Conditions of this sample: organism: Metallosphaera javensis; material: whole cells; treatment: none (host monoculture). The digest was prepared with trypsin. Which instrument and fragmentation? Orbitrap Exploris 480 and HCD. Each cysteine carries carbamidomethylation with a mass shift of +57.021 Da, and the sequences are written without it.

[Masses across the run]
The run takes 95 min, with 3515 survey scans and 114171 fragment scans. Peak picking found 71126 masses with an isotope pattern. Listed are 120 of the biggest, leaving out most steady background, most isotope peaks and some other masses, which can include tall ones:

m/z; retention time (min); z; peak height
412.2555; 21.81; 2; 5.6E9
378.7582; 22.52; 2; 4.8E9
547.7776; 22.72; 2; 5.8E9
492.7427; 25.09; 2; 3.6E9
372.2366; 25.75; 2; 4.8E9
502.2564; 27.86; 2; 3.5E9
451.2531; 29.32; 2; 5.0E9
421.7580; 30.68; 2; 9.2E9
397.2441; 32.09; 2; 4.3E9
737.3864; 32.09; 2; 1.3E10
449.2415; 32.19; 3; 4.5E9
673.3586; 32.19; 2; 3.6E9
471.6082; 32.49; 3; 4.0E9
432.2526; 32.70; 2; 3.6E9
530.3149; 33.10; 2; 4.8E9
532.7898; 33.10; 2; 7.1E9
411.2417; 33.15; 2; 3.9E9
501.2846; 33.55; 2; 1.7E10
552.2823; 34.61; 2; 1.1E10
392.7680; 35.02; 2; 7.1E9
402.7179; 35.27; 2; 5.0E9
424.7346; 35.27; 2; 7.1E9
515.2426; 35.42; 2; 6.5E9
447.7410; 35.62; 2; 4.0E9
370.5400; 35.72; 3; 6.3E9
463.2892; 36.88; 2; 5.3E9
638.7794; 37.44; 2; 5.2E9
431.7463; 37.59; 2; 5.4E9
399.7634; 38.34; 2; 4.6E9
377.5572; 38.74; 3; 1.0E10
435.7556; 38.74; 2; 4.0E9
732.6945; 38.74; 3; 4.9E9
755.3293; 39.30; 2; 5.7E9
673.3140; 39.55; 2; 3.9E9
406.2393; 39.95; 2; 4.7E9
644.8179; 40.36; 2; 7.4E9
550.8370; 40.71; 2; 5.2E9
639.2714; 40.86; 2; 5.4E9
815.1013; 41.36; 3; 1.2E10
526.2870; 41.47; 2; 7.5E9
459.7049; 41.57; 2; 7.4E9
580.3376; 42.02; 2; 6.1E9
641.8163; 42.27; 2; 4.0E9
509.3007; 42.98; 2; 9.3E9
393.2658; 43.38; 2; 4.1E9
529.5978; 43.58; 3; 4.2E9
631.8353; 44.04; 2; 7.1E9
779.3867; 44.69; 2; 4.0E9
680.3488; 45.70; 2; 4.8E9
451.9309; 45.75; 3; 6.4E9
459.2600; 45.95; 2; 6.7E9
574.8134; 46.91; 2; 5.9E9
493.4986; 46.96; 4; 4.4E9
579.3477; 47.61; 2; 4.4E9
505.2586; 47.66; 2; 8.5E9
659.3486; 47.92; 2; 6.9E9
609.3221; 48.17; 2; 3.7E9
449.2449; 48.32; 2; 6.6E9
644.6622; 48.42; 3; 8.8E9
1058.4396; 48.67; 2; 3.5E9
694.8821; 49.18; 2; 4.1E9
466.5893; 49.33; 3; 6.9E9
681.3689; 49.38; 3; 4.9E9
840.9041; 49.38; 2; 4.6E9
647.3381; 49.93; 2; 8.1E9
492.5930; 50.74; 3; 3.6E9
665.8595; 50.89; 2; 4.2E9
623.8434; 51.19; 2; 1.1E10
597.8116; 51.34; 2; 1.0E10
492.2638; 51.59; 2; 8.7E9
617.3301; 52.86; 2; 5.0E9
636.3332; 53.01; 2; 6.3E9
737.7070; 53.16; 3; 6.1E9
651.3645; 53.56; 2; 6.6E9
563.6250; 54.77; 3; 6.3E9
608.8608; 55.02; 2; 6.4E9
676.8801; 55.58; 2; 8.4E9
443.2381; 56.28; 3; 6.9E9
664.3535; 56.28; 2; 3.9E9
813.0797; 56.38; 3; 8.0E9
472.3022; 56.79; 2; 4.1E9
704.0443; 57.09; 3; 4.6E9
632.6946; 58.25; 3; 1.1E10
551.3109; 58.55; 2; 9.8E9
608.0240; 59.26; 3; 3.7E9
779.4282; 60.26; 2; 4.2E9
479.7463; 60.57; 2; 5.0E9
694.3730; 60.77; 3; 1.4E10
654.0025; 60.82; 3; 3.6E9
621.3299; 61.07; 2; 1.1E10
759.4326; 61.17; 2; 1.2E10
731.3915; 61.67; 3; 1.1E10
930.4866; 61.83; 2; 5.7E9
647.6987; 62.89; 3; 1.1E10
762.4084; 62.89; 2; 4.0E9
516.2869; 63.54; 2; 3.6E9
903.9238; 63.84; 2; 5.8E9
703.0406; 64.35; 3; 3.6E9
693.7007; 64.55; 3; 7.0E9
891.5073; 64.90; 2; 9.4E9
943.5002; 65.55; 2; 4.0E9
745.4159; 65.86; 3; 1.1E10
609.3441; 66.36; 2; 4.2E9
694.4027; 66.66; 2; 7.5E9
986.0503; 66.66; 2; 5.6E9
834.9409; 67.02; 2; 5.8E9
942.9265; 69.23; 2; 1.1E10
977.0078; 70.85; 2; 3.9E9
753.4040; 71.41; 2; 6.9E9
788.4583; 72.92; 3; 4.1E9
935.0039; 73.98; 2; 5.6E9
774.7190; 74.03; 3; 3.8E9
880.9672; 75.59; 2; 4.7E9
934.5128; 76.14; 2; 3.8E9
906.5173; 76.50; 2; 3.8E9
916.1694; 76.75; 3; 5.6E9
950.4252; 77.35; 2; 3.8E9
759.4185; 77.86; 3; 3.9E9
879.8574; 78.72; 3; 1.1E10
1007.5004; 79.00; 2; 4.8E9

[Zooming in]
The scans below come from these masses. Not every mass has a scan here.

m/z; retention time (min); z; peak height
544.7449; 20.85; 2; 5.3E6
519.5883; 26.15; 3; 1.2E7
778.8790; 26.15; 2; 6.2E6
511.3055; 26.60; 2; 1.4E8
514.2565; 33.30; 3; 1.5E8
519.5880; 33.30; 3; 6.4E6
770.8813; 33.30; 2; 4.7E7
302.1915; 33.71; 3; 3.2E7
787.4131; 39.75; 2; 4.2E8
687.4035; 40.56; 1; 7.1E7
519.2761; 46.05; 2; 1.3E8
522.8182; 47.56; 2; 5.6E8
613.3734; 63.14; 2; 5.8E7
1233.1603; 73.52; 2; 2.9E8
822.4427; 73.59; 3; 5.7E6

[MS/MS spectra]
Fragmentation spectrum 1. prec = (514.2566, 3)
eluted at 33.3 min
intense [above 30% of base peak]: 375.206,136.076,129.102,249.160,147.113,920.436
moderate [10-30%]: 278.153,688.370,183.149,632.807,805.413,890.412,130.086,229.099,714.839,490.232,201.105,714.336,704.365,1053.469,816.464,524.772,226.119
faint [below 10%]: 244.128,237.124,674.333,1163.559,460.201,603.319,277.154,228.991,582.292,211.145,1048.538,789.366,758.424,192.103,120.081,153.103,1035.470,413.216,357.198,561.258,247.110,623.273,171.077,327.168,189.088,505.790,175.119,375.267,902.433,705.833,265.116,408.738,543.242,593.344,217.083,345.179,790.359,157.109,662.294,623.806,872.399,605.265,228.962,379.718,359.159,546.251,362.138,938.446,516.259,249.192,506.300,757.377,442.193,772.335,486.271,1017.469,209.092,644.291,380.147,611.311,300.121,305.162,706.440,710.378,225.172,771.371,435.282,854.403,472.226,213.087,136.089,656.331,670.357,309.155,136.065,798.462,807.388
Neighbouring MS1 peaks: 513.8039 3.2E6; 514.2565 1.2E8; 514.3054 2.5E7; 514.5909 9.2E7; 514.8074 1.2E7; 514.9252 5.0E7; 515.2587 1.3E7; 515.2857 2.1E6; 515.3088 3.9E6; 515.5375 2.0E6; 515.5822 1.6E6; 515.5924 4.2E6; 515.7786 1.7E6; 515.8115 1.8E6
Call: IYTDKDTTLDPMK
Match probability: 99%
Fragment assignments:
- 129.102: y1-H2O
- 130.086: y1-NH3
- 136.076: imm Y
- 147.113: y1
- 189.088: TD-CO internal
- 201.105: PM-CO internal
- 213.087: DP internal
- 217.083: TD internal
- 229.099: PM internal
- 237.124: YT-CO internal
- 244.128: DK internal
- 247.110: YT-H2O internal
- 249.160: a2
- 265.116: YT internal
- 277.154: b2
- 278.153: y2
- 327.168: TDK-H2O internal
- 345.179: TDK internal
- 357.198: y3-H2O
- 375.206: y3
- 380.147: YTD internal
- 460.201: TDKD internal
- 472.226: y4-H2O
- 490.232: y4
- 516.259: y9-NH3++
- 524.772: y9++
- 603.319: y5
- 632.807: y11++
- 704.365: y6
- 705.833: y12-NH3++
- 714.336: y12++
- 714.839: y12++ M+1
- 805.413: y7
- 902.433: y8-H2O
- 920.436: y8
- 938.446: b8
- 1048.538: y9
- 1163.559: y10

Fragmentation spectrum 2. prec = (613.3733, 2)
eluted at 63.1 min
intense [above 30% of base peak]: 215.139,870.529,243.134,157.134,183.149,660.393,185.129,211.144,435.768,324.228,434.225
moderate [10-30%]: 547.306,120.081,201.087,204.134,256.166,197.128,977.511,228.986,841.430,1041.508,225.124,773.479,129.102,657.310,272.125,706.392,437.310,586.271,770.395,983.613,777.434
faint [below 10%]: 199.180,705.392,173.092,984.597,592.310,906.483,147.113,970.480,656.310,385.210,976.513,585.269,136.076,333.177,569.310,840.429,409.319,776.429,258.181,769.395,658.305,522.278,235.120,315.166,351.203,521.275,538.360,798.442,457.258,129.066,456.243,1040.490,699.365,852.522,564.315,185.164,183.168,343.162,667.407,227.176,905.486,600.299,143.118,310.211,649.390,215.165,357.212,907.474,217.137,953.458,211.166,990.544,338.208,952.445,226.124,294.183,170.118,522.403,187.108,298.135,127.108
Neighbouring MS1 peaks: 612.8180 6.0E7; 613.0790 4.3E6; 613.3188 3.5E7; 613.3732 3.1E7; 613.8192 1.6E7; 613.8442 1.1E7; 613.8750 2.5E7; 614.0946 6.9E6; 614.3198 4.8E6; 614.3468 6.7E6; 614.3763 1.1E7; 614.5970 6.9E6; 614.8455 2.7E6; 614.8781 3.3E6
Call: EILPIIITEGK
Match probability: 99%
Fragment assignments:
- 129.102: y1-H2O
- 147.113: y1
- 187.108: y2-NH3
- 204.134: y2
- 215.139: a2
- 225.124: b2-H2O
- 243.134: b2
- 315.166: y3-H2O
- 324.228: ILP internal
- 333.177: y3
- 338.208: b3-H2O
- 434.225: y4
- 435.768: y8++
- 437.310: ILPI internal
- 538.360: PIIIT internal
- 547.306: y5
- 660.393: y6
- 667.407: PIIITE internal
- 773.479: y7
- 852.522: y8-H2O
- 870.529: y8
- 983.613: y9

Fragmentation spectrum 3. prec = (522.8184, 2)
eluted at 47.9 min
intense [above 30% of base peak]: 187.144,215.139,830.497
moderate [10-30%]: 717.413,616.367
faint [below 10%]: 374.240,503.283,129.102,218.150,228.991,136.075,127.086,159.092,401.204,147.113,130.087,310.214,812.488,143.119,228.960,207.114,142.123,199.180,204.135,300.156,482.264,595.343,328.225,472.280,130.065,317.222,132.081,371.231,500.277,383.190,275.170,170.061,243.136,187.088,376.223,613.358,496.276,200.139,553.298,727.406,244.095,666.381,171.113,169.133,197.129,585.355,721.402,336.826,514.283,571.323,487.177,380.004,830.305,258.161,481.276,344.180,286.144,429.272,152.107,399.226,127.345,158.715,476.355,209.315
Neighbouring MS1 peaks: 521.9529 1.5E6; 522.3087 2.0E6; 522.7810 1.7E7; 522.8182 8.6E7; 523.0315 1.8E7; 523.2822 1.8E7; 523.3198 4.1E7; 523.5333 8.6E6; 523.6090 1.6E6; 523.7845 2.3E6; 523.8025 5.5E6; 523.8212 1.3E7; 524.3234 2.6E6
Call: no peptide assigned

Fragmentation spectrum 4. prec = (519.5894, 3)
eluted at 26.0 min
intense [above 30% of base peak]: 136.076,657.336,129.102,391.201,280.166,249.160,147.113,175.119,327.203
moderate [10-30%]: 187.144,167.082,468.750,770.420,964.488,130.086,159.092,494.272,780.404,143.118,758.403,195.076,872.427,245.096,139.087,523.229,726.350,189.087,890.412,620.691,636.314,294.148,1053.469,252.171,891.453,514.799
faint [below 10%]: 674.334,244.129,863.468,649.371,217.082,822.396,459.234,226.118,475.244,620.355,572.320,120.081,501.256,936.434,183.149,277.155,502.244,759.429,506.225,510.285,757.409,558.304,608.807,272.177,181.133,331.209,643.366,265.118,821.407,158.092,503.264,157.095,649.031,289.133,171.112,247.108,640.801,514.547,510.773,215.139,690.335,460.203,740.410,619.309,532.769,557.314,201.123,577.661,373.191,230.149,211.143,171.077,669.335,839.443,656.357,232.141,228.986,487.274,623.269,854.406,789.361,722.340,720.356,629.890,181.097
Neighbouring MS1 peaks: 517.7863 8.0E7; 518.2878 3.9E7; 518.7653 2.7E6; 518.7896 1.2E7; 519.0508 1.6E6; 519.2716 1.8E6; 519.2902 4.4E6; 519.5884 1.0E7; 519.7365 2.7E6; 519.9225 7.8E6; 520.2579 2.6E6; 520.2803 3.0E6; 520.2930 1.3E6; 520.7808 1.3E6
Compared with scan 1, this peptide measures about 16.00 Da heavier. The peaks in common include that scan's b2 and y1. Shifted by that mass: scan 1's y2 to 294.148, y3 to 391.201, y4 to 506.225, y5 to 619.309, y6 to 720.356.
Call: IYTDKDTTLDPM(ox)K
Match probability: 99%
Fragment assignments:
- 129.102: y1-H2O
- 130.086: y1-NH3
- 136.076: imm Y
- 147.113: y1
- 230.149: y2-CH4SO
- 249.160: a2
- 277.155: b2
- 294.148: y2
- 327.203: y3-CH4SO
- 373.191: y3-H2O
- 391.201: y3
- 460.203: y8-NH3++
- 506.225: y4
- 532.769: y9++
- 608.807: y11-CH4SO++
- 619.309: y5
- 640.801: y11++
- 656.357: y6-CH4SO
- 690.335: y12-CH4SO++
- 720.356: y6
- 722.340: y12++
- 757.409: y7-CH4SO
- 821.407: y7
- 936.434: y8

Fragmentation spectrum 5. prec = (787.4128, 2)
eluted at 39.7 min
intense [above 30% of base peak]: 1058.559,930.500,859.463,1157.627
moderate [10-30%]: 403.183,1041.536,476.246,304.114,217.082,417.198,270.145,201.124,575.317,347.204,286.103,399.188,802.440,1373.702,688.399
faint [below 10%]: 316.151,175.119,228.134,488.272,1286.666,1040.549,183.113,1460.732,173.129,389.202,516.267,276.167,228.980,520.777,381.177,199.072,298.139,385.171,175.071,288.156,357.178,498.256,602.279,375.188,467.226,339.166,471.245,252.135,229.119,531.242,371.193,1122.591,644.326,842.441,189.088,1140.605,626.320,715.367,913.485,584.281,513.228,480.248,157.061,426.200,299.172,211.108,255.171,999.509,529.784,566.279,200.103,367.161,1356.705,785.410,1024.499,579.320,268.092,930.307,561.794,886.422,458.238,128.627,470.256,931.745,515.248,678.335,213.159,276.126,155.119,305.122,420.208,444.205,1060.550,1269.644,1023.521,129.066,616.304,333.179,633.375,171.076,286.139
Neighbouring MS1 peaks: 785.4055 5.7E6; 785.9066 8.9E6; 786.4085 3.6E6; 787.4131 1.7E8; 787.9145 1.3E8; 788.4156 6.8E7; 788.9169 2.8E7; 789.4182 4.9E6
Call: ISSEVQAGNLVEATR
Match probability: 99%
Fragment assignments:
- 129.066: AG internal
- 157.061: SS-H2O internal
- 173.129: a2
- 175.071: SS internal
- 175.119: y1
- 183.113: b2-H2O
- 189.088: SE-CO internal
- 199.072: SE-H2O internal
- 200.103: QA internal
- 201.124: b2
- 211.108: EV-H2O internal
- 213.159: LV internal
- 217.082: SE internal
- 228.134: VQ internal
- 229.119: EV internal
- 270.145: b3-H2O
- 276.167: y2
- 286.103: SSE-H2O internal
- 288.156: b3
- 298.139: SEV-H2O internal
- 299.172: VQA internal
- 304.114: SSE internal
- 316.151: SEV internal
- 339.166: EVQ-H2O internal
- 347.204: y3
- 357.178: EVQ internal
- 389.202: a4
- 399.188: b4-H2O
- 403.183: SSEV internal
- 417.198: b4
- 458.238: y4-H2O
- 476.246: y4
- 488.272: a5
- 498.256: b5-H2O
- 516.267: b5
- 520.777: y10-H2O++
- 529.784: y10++
- 575.317: y5
- 579.320: y11++
- 626.320: b6-H2O
- 644.326: b6
- 688.399: y6
- 715.367: b7
- 785.410: y7-NH3
- 802.440: y7
- 842.441: y8-NH3
- 859.463: y8
- 886.422: b9
- 930.500: y9
- 999.509: b10
- 1040.549: y10-H2O
- 1041.536: y10-NH3
- 1058.559: y10
- 1140.605: y11-NH3
- 1157.627: y11
- 1269.644: y12-NH3
- 1286.666: y12
- 1373.702: y13
- 1460.732: y14

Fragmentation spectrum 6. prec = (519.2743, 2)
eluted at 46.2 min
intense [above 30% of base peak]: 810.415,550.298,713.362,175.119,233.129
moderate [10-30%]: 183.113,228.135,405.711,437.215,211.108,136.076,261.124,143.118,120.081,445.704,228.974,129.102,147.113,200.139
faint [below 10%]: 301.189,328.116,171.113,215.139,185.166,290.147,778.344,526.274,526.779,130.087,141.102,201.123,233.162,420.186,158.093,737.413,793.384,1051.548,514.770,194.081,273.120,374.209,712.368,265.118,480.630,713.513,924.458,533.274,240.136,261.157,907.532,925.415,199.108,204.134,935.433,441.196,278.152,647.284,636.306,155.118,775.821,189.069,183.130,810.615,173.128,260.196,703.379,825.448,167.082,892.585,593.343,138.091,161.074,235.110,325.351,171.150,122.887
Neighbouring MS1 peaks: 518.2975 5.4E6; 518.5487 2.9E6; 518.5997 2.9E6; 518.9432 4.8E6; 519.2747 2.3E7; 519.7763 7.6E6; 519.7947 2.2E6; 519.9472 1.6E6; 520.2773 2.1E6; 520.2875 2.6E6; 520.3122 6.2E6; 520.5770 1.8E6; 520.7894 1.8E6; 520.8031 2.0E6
Call: LNPYIFDR
Match probability: 99%
Fragment assignments:
- 120.081: imm F
- 136.076: imm Y
- 158.093: y1-NH3
- 175.119: y1
- 200.139: a2
- 211.108: b2-NH3
- 228.135: b2
- 233.129: PY-CO internal
- 261.124: PY internal
- 273.120: y2-NH3
- 290.147: y2
- 374.209: PYI internal
- 405.711: y6++
- 420.186: y3-NH3
- 437.215: y3
- 533.274: y4-NH3
- 550.298: y4
- 636.306: PYIFD internal
- 713.362: y5
- 793.384: y6-NH3
- 810.415: y6
- 924.458: y7

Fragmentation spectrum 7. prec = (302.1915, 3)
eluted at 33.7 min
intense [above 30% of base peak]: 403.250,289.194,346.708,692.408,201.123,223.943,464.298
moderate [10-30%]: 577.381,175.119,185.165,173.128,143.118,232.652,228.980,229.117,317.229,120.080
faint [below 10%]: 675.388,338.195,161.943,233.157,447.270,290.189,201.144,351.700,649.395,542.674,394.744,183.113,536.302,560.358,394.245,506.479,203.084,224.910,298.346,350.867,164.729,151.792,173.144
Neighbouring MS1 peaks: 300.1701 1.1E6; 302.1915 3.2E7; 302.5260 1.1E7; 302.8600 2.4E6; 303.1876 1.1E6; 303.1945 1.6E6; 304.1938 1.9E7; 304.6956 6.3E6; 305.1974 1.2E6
Call: VIDLFK(me)R
Match probability: 90%
Fragment assignments:
- 120.080: imm F
- 175.119: y1
- 185.165: a2
- 201.123: ID-CO internal
- 229.117: ID internal
- 232.652: y3++
- 289.194: y4++
- 290.189: FK(me) internal
- 317.229: y2
- 338.195: y5-NH3++
- 346.708: y5++
- 394.245: y6-H2O++
- 403.250: y6++
- 447.270: y3-NH3
- 464.298: y3
- 560.358: y4-NH3
- 577.381: y4
- 675.388: y5-NH3
- 692.408: y5

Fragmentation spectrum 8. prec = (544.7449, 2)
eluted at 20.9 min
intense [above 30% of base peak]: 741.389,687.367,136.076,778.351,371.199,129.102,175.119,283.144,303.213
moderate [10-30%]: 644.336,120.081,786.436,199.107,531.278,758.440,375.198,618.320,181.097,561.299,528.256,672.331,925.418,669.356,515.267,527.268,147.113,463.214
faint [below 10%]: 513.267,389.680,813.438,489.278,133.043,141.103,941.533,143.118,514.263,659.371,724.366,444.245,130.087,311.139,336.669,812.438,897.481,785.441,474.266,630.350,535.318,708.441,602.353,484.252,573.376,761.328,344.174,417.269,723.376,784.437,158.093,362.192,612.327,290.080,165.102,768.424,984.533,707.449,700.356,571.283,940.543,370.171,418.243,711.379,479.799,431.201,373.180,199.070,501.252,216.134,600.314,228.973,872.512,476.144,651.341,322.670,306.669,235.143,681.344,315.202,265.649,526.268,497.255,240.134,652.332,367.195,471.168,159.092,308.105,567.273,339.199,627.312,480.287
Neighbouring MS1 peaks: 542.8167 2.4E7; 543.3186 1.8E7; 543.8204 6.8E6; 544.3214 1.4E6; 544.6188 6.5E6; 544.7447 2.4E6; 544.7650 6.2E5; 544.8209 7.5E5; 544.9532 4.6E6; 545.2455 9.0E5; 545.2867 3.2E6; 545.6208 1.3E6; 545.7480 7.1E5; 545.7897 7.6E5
Call: YFCEADKR
Match probability: 99%
Fragment assignments:
- 120.081: imm F
- 133.043: imm C(cam)
- 136.076: imm Y
- 158.093: y1-NH3
- 175.119: y1
- 283.144: a2
- 303.213: y2
- 311.139: b2
- 389.680: y6++
- 418.243: y3
- 463.214: y7++
- 471.168: b3
- 476.144: CEAD internal
- 489.278: y4
- 600.314: y5-H2O
- 618.320: y5
- 761.328: y6-NH3
- 778.351: y6
- 925.418: y7

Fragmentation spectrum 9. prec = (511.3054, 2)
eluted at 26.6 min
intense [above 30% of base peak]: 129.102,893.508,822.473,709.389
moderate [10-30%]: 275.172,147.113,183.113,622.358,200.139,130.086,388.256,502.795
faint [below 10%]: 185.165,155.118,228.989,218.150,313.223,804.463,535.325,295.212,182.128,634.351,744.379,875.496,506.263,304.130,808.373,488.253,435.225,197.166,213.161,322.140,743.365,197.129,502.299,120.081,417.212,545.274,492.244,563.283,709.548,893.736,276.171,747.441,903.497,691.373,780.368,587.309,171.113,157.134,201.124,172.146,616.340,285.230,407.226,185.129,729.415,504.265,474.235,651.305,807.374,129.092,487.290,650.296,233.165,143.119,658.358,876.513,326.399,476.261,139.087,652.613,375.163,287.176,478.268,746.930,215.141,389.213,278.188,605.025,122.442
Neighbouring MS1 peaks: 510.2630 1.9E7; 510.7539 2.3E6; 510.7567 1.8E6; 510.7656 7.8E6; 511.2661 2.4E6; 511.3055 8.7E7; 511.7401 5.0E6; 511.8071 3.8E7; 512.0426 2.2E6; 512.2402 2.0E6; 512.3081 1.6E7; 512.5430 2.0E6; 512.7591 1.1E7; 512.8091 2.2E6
Call: KAISSFIGAK
Match probability: 99%
Fragment assignments:
- 120.081: imm F
- 129.102: y1-H2O
- 130.086: y1-NH3
- 143.119: IG-CO internal
- 147.113: y1
- 157.134: AI-CO internal
- 171.113: IG internal
- 172.146: a2
- 182.128: b2-H2O
- 183.113: b2-NH3
- 185.129: AI internal
- 200.139: b2
- 201.124: y2-NH3
- 218.150: y2
- 275.172: y3
- 285.230: a3
- 295.212: b3-H2O
- 304.130: SSF-H2O internal
- 313.223: b3
- 322.140: SSF internal
- 388.256: y4
- 435.225: ISSF internal
- 487.290: b5
- 502.299: precursor-H2O++
- 502.795: precursor-NH3++
- 535.325: y5
- 616.340: b6-H2O
- 622.358: y6
- 634.351: b6
- 691.373: y7-H2O
- 709.389: y7
- 747.441: b7
- 804.463: b8
- 822.473: y8
- 875.496: b9
- 893.508: y9

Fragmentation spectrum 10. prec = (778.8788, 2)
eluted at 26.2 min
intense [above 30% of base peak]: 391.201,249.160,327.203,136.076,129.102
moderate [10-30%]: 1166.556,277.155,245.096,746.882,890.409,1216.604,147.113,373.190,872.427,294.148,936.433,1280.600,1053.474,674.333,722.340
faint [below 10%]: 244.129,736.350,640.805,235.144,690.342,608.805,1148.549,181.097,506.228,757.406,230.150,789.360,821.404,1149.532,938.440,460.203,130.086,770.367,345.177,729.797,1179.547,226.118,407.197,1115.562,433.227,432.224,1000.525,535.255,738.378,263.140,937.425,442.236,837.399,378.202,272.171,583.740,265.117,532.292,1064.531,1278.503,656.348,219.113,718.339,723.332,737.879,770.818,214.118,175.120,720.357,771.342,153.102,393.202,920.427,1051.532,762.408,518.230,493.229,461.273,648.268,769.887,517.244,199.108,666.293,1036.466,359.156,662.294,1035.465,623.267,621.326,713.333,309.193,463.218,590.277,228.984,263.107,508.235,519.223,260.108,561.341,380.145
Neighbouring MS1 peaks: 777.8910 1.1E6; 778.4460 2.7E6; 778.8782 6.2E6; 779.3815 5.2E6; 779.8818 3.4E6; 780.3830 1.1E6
Same neutral mass as scan 4, at another charge and at about the same time. The peaks in common include that scan's y2, y3, y4, y6, y7, y8, y11++ and y12++.
Call: IYTDKDTTLDPM(ox)K
Match probability: 99%
Fragment assignments:
- 129.102: y1-H2O
- 130.086: y1-NH3
- 136.076: imm Y
- 147.113: y1
- 230.150: y2-CH4SO
- 244.129: DK internal
- 245.096: PM(ox) internal
- 249.160: a2
- 265.117: YT internal
- 277.155: b2
- 294.148: y2
- 327.203: y3-CH4SO
- 345.177: TDK internal
- 359.156: DKD internal
- 373.190: y3-H2O
- 378.202: b3
- 380.145: YTD internal
- 391.201: y3
- 460.203: y8-NH3++
- 493.229: b4
- 506.228: y4
- 590.277: y10++
- 608.805: y11-CH4SO++
- 621.326: b5
- 640.805: y11++
- 690.342: y12-CH4SO++
- 713.333: y12-H2O++
- 718.339: b6-H2O
- 720.357: y6
- 722.340: y12++
- 736.350: b6
- 746.882: precursor-CH4SO++
- 757.406: y7-CH4SO
- 770.367: precursor-NH3++
- 821.404: y7
- 837.399: b7
- 920.427: b8-H2O
- 936.433: y8
- 938.440: b8
- 1000.525: y9-CH4SO
- 1051.532: b9
- 1064.531: y9
- 1115.562: y10-CH4SO
- 1148.549: b10-H2O
- 1149.532: b10-NH3
- 1166.556: b10
- 1179.547: y10
- 1216.604: y11-CH4SO
- 1280.600: y11

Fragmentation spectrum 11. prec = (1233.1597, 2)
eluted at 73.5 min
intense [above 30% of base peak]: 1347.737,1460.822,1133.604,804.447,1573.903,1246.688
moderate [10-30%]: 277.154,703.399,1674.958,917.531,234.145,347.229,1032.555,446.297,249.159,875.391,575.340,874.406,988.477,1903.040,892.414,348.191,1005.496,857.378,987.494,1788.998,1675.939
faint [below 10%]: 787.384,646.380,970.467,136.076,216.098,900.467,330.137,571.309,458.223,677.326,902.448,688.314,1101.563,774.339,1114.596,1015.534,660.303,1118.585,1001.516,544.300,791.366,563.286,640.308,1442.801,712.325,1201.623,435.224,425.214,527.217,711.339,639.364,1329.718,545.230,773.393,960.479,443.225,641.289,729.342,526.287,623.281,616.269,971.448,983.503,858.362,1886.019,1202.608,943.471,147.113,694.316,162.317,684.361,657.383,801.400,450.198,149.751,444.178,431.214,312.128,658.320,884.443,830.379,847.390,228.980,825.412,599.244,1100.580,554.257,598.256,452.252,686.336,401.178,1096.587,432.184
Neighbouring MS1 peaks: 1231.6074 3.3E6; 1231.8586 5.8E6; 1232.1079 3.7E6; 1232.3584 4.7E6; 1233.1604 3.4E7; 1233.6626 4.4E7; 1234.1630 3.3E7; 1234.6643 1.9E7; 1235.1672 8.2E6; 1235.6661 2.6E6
Call: IYASQNNTIITITDITGAEVISK
Match probability: 99%
Fragment assignments:
- 136.076: imm Y
- 147.113: y1
- 216.098: SQ internal
- 234.145: y2
- 249.159: a2
- 277.154: b2
- 347.229: y3
- 348.191: b3
- 401.178: ASQN internal
- 431.214: TITD internal
- 435.224: b4
- 443.225: NNTI internal
- 446.297: y4
- 450.198: YASQ internal
- 563.286: b5
- 575.340: y5
- 646.380: y6
- 660.303: b6-NH3
- 677.326: b6
- 703.399: y7
- 774.339: b7-NH3
- 791.366: b7
- 804.447: y8
- 874.406: b8-H2O
- 875.391: b8-NH3
- 892.414: b8
- 917.531: y9
- 987.494: b9-H2O
- 988.477: b9-NH3
- 1005.496: b9
- 1015.534: y10-NH3
- 1032.555: y10
- 1100.580: b10-H2O
- 1101.563: b10-NH3
- 1118.585: b10
- 1133.604: y11
- 1201.623: b11-H2O
- 1202.608: b11-NH3
- 1246.688: y12
- 1329.718: y13-H2O
- 1347.737: y13
- 1442.801: y14-H2O
- 1460.822: y14
- 1573.903: y15
- 1674.958: y16
- 1788.998: y17
- 1886.019: y18-NH3
- 1903.040: y18

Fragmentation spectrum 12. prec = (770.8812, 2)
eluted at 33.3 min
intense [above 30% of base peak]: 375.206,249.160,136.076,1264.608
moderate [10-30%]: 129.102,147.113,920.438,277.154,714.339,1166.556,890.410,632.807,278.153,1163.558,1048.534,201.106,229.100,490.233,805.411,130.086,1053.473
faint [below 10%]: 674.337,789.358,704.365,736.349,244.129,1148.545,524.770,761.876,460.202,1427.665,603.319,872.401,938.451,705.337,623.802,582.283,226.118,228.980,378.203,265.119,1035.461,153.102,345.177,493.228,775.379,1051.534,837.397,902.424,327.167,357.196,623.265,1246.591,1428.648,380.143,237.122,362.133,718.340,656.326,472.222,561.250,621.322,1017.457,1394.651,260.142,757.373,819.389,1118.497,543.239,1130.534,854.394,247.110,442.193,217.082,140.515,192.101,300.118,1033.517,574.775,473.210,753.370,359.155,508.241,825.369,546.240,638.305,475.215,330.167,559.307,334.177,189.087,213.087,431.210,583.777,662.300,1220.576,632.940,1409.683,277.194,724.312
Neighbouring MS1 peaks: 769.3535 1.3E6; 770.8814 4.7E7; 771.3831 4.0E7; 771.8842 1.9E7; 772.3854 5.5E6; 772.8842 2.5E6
Same neutral mass as scan 1, in a different charge state and at about the same time. Recurring here: that scan's y6, y7, y8, y9, y9++, y10, y11++ and y12++.
Call: IYTDKDTTLDPMK
Match probability: 99%
Fragment assignments:
- 129.102: y1-H2O
- 130.086: y1-NH3
- 136.076: imm Y
- 147.113: y1
- 189.087: TD-CO internal
- 201.106: PM-CO internal
- 213.087: DP internal
- 217.082: TD internal
- 229.100: PM internal
- 237.122: YT-CO internal
- 244.129: DK internal
- 247.110: YT-H2O internal
- 249.160: a2
- 260.142: y2-H2O
- 265.119: YT internal
- 277.154: b2
- 278.153: y2
- 327.167: TDK-H2O internal
- 330.167: TLD internal
- 345.177: TDK internal
- 357.196: y3-H2O
- 359.155: DKD internal
- 362.133: YTD-H2O internal
- 375.206: y3
- 378.203: b3
- 380.143: YTD internal
- 431.210: DTTL internal
- 460.202: TDKD internal
- 472.222: y4-H2O
- 473.210: y4-NH3
- 475.215: b4-H2O
- 490.233: y4
- 493.228: b4
- 508.241: YTDK internal
- 524.770: y9++
- 574.775: b10-H2O++
- 582.283: y10++
- 583.777: b10++
- 603.319: y5
- 621.322: b5
- 632.807: y11++
- 704.365: y6
- 705.337: y12-H2O++
- 714.339: y12++
- 718.340: b6-H2O
- 736.349: b6
- 761.876: precursor-H2O++
- 805.411: y7
- 819.389: b7-H2O
- 837.397: b7
- 902.424: y8-H2O
- 920.438: y8
- 938.451: b8
- 1033.517: b9-H2O
- 1048.534: y9
- 1051.534: b9
- 1148.545: b10-H2O
- 1163.558: y10
- 1166.556: b10
- 1246.591: b11-NH3
- 1264.608: y11
- 1394.651: b12
- 1427.665: y12

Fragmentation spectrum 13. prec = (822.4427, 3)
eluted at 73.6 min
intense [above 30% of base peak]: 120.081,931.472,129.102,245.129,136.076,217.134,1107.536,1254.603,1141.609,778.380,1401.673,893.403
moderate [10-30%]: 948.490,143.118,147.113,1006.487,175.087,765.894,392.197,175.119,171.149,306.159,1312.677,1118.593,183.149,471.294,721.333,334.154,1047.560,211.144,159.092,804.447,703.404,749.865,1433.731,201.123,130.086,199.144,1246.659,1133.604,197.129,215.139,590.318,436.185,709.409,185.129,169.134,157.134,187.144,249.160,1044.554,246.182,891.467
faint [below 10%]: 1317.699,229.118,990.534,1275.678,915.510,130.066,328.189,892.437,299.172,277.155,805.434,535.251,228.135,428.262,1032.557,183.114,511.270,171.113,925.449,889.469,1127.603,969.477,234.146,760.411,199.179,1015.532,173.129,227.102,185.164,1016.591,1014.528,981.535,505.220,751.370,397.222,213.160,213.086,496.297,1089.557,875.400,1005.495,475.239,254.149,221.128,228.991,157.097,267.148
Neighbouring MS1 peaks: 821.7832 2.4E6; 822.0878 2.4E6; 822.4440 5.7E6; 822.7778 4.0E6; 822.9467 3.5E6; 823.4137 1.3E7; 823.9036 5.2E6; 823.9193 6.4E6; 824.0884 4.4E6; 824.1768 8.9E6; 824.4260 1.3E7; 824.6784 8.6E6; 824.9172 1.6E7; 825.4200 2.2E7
The same neutral mass as scan 11, at another charge and at about the same time. The peaks in common include scan 11's b9, b10, y1, y2, y7, y8, y10 and y11.
Call: IYASQNNTIITITDITGAEVISK
Match probability: 90%
Fragment assignments:
- 129.102: y1-H2O
- 130.086: y1-NH3
- 136.076: imm Y
- 147.113: y1
- 215.139: y4-NH3++
- 234.146: y2
- 249.160: a2
- 277.155: b2
- 703.404: y7
- 804.447: y8
- 875.400: b8-NH3
- 1005.495: b9
- 1015.532: y10-NH3
- 1032.557: y10
- 1118.593: b10
- 1133.604: y11

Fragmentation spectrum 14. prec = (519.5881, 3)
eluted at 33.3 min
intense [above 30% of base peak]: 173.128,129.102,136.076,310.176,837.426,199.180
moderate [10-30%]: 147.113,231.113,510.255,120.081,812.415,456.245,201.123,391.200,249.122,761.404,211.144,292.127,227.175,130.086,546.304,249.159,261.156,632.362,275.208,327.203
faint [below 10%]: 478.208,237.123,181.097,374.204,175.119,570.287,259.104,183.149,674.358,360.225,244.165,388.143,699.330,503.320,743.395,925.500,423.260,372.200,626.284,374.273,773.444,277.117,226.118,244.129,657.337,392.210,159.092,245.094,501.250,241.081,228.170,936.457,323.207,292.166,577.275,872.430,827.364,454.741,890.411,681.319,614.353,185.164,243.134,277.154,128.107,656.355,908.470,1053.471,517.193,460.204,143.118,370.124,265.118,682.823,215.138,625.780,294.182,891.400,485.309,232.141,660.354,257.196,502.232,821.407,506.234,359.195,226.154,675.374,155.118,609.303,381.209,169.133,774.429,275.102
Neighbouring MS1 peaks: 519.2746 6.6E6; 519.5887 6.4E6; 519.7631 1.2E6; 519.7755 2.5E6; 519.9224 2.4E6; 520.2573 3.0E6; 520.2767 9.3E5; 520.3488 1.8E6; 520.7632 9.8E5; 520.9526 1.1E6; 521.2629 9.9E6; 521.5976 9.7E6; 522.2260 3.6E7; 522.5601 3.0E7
The same neutral mass as scan 10, in a different charge state, but 7 min later. Recurring here: scan 10's b2, y1, y3, y4 and y7.
Call: IYTDKDTTLDPM(ox)K
Match probability: 90%
Fragment assignments:
- 129.102: y1-H2O
- 130.086: y1-NH3
- 136.076: imm Y
- 147.113: y1
- 249.159: a2
- 277.154: b2
- 327.203: y3-CH4SO
- 391.200: y3
- 460.204: y8-NH3++
- 506.234: y4
- 821.407: y7
- 872.430: y8-CH4SO
Probable second peptide in the scan: TVYQWVNK (2+, m/z 519.27): b2 201.123, y2 261.156, y3 360.225, y4 546.304, y5 674.358, y6 837.426

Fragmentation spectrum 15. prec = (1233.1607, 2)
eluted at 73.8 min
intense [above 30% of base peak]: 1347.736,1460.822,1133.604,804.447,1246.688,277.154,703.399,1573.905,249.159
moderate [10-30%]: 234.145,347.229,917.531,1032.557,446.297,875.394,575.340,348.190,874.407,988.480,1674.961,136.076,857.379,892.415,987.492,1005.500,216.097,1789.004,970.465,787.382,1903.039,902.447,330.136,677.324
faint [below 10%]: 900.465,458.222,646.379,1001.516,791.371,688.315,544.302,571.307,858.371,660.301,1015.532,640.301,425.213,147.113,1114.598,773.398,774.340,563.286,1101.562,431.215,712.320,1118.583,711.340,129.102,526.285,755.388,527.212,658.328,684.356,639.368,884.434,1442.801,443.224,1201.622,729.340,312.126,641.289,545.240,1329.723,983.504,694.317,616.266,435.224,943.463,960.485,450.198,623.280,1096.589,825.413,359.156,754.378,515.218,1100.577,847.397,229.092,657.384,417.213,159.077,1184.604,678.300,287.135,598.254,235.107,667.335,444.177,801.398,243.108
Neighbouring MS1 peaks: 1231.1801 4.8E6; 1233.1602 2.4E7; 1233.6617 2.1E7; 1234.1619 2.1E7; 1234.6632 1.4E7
The same neutral mass as scan 13, in a different charge state and at about the same time. The peaks in common include that scan's b9, b10, y1, y2, y7, y8, y10 and y11.
Call: IYASQNNTIITITDITGAEVISK
Match probability: 99%
Fragment assignments:
- 129.102: y1-H2O
- 136.076: imm Y
- 147.113: y1
- 159.077: AS internal
- 216.097: SQ internal
- 229.092: NN internal
- 234.145: y2
- 235.107: YA internal
- 243.108: QN internal
- 249.159: a2
- 277.154: b2
- 287.135: ASQ internal
- 347.229: y3
- 348.190: b3
- 359.156: TGAE internal
- 417.213: b4-H2O
- 431.215: TITD internal
- 435.224: b4
- 443.224: NNTI internal
- 446.297: y4
- 450.198: YASQ internal
- 563.286: b5
- 575.340: y5
- 646.379: y6
- 660.301: b6-NH3
- 677.324: b6
- 703.399: y7
- 774.340: b7-NH3
- 791.371: b7
- 804.447: y8
- 874.407: b8-H2O
- 875.394: b8-NH3
- 892.415: b8
- 917.531: y9
- 987.492: b9-H2O
- 988.480: b9-NH3
- 1005.500: b9
- 1015.532: y10-NH3
- 1032.557: y10
- 1100.577: b10-H2O
- 1101.562: b10-NH3
- 1118.583: b10
- 1133.604: y11
- 1201.622: b11-H2O
- 1246.688: y12
- 1329.723: y13-H2O
- 1347.736: y13
- 1442.801: y14-H2O
- 1460.822: y14
- 1573.905: y15
- 1674.961: y16
- 1789.004: y17
- 1903.039: y18

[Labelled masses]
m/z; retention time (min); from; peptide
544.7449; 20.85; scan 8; YFCEADKR
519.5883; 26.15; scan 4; IYTDKDTTLDPM(ox)K
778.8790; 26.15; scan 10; IYTDKDTTLDPM(ox)K
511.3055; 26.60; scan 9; KAISSFIGAK
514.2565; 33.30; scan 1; IYTDKDTTLDPMK
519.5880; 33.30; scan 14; IYTDKDTTLDPM(ox)K
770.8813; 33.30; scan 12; IYTDKDTTLDPMK
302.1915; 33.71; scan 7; VIDLFK(me)R
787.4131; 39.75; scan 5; ISSEVQAGNLVEATR
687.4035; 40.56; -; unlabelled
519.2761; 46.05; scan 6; LNPYIFDR
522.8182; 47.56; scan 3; unlabelled
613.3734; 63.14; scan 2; EILPIIITEGK
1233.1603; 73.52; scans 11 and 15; IYASQNNTIITITDITGAEVISK
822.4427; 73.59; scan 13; IYASQNNTIITITDITGAEVISK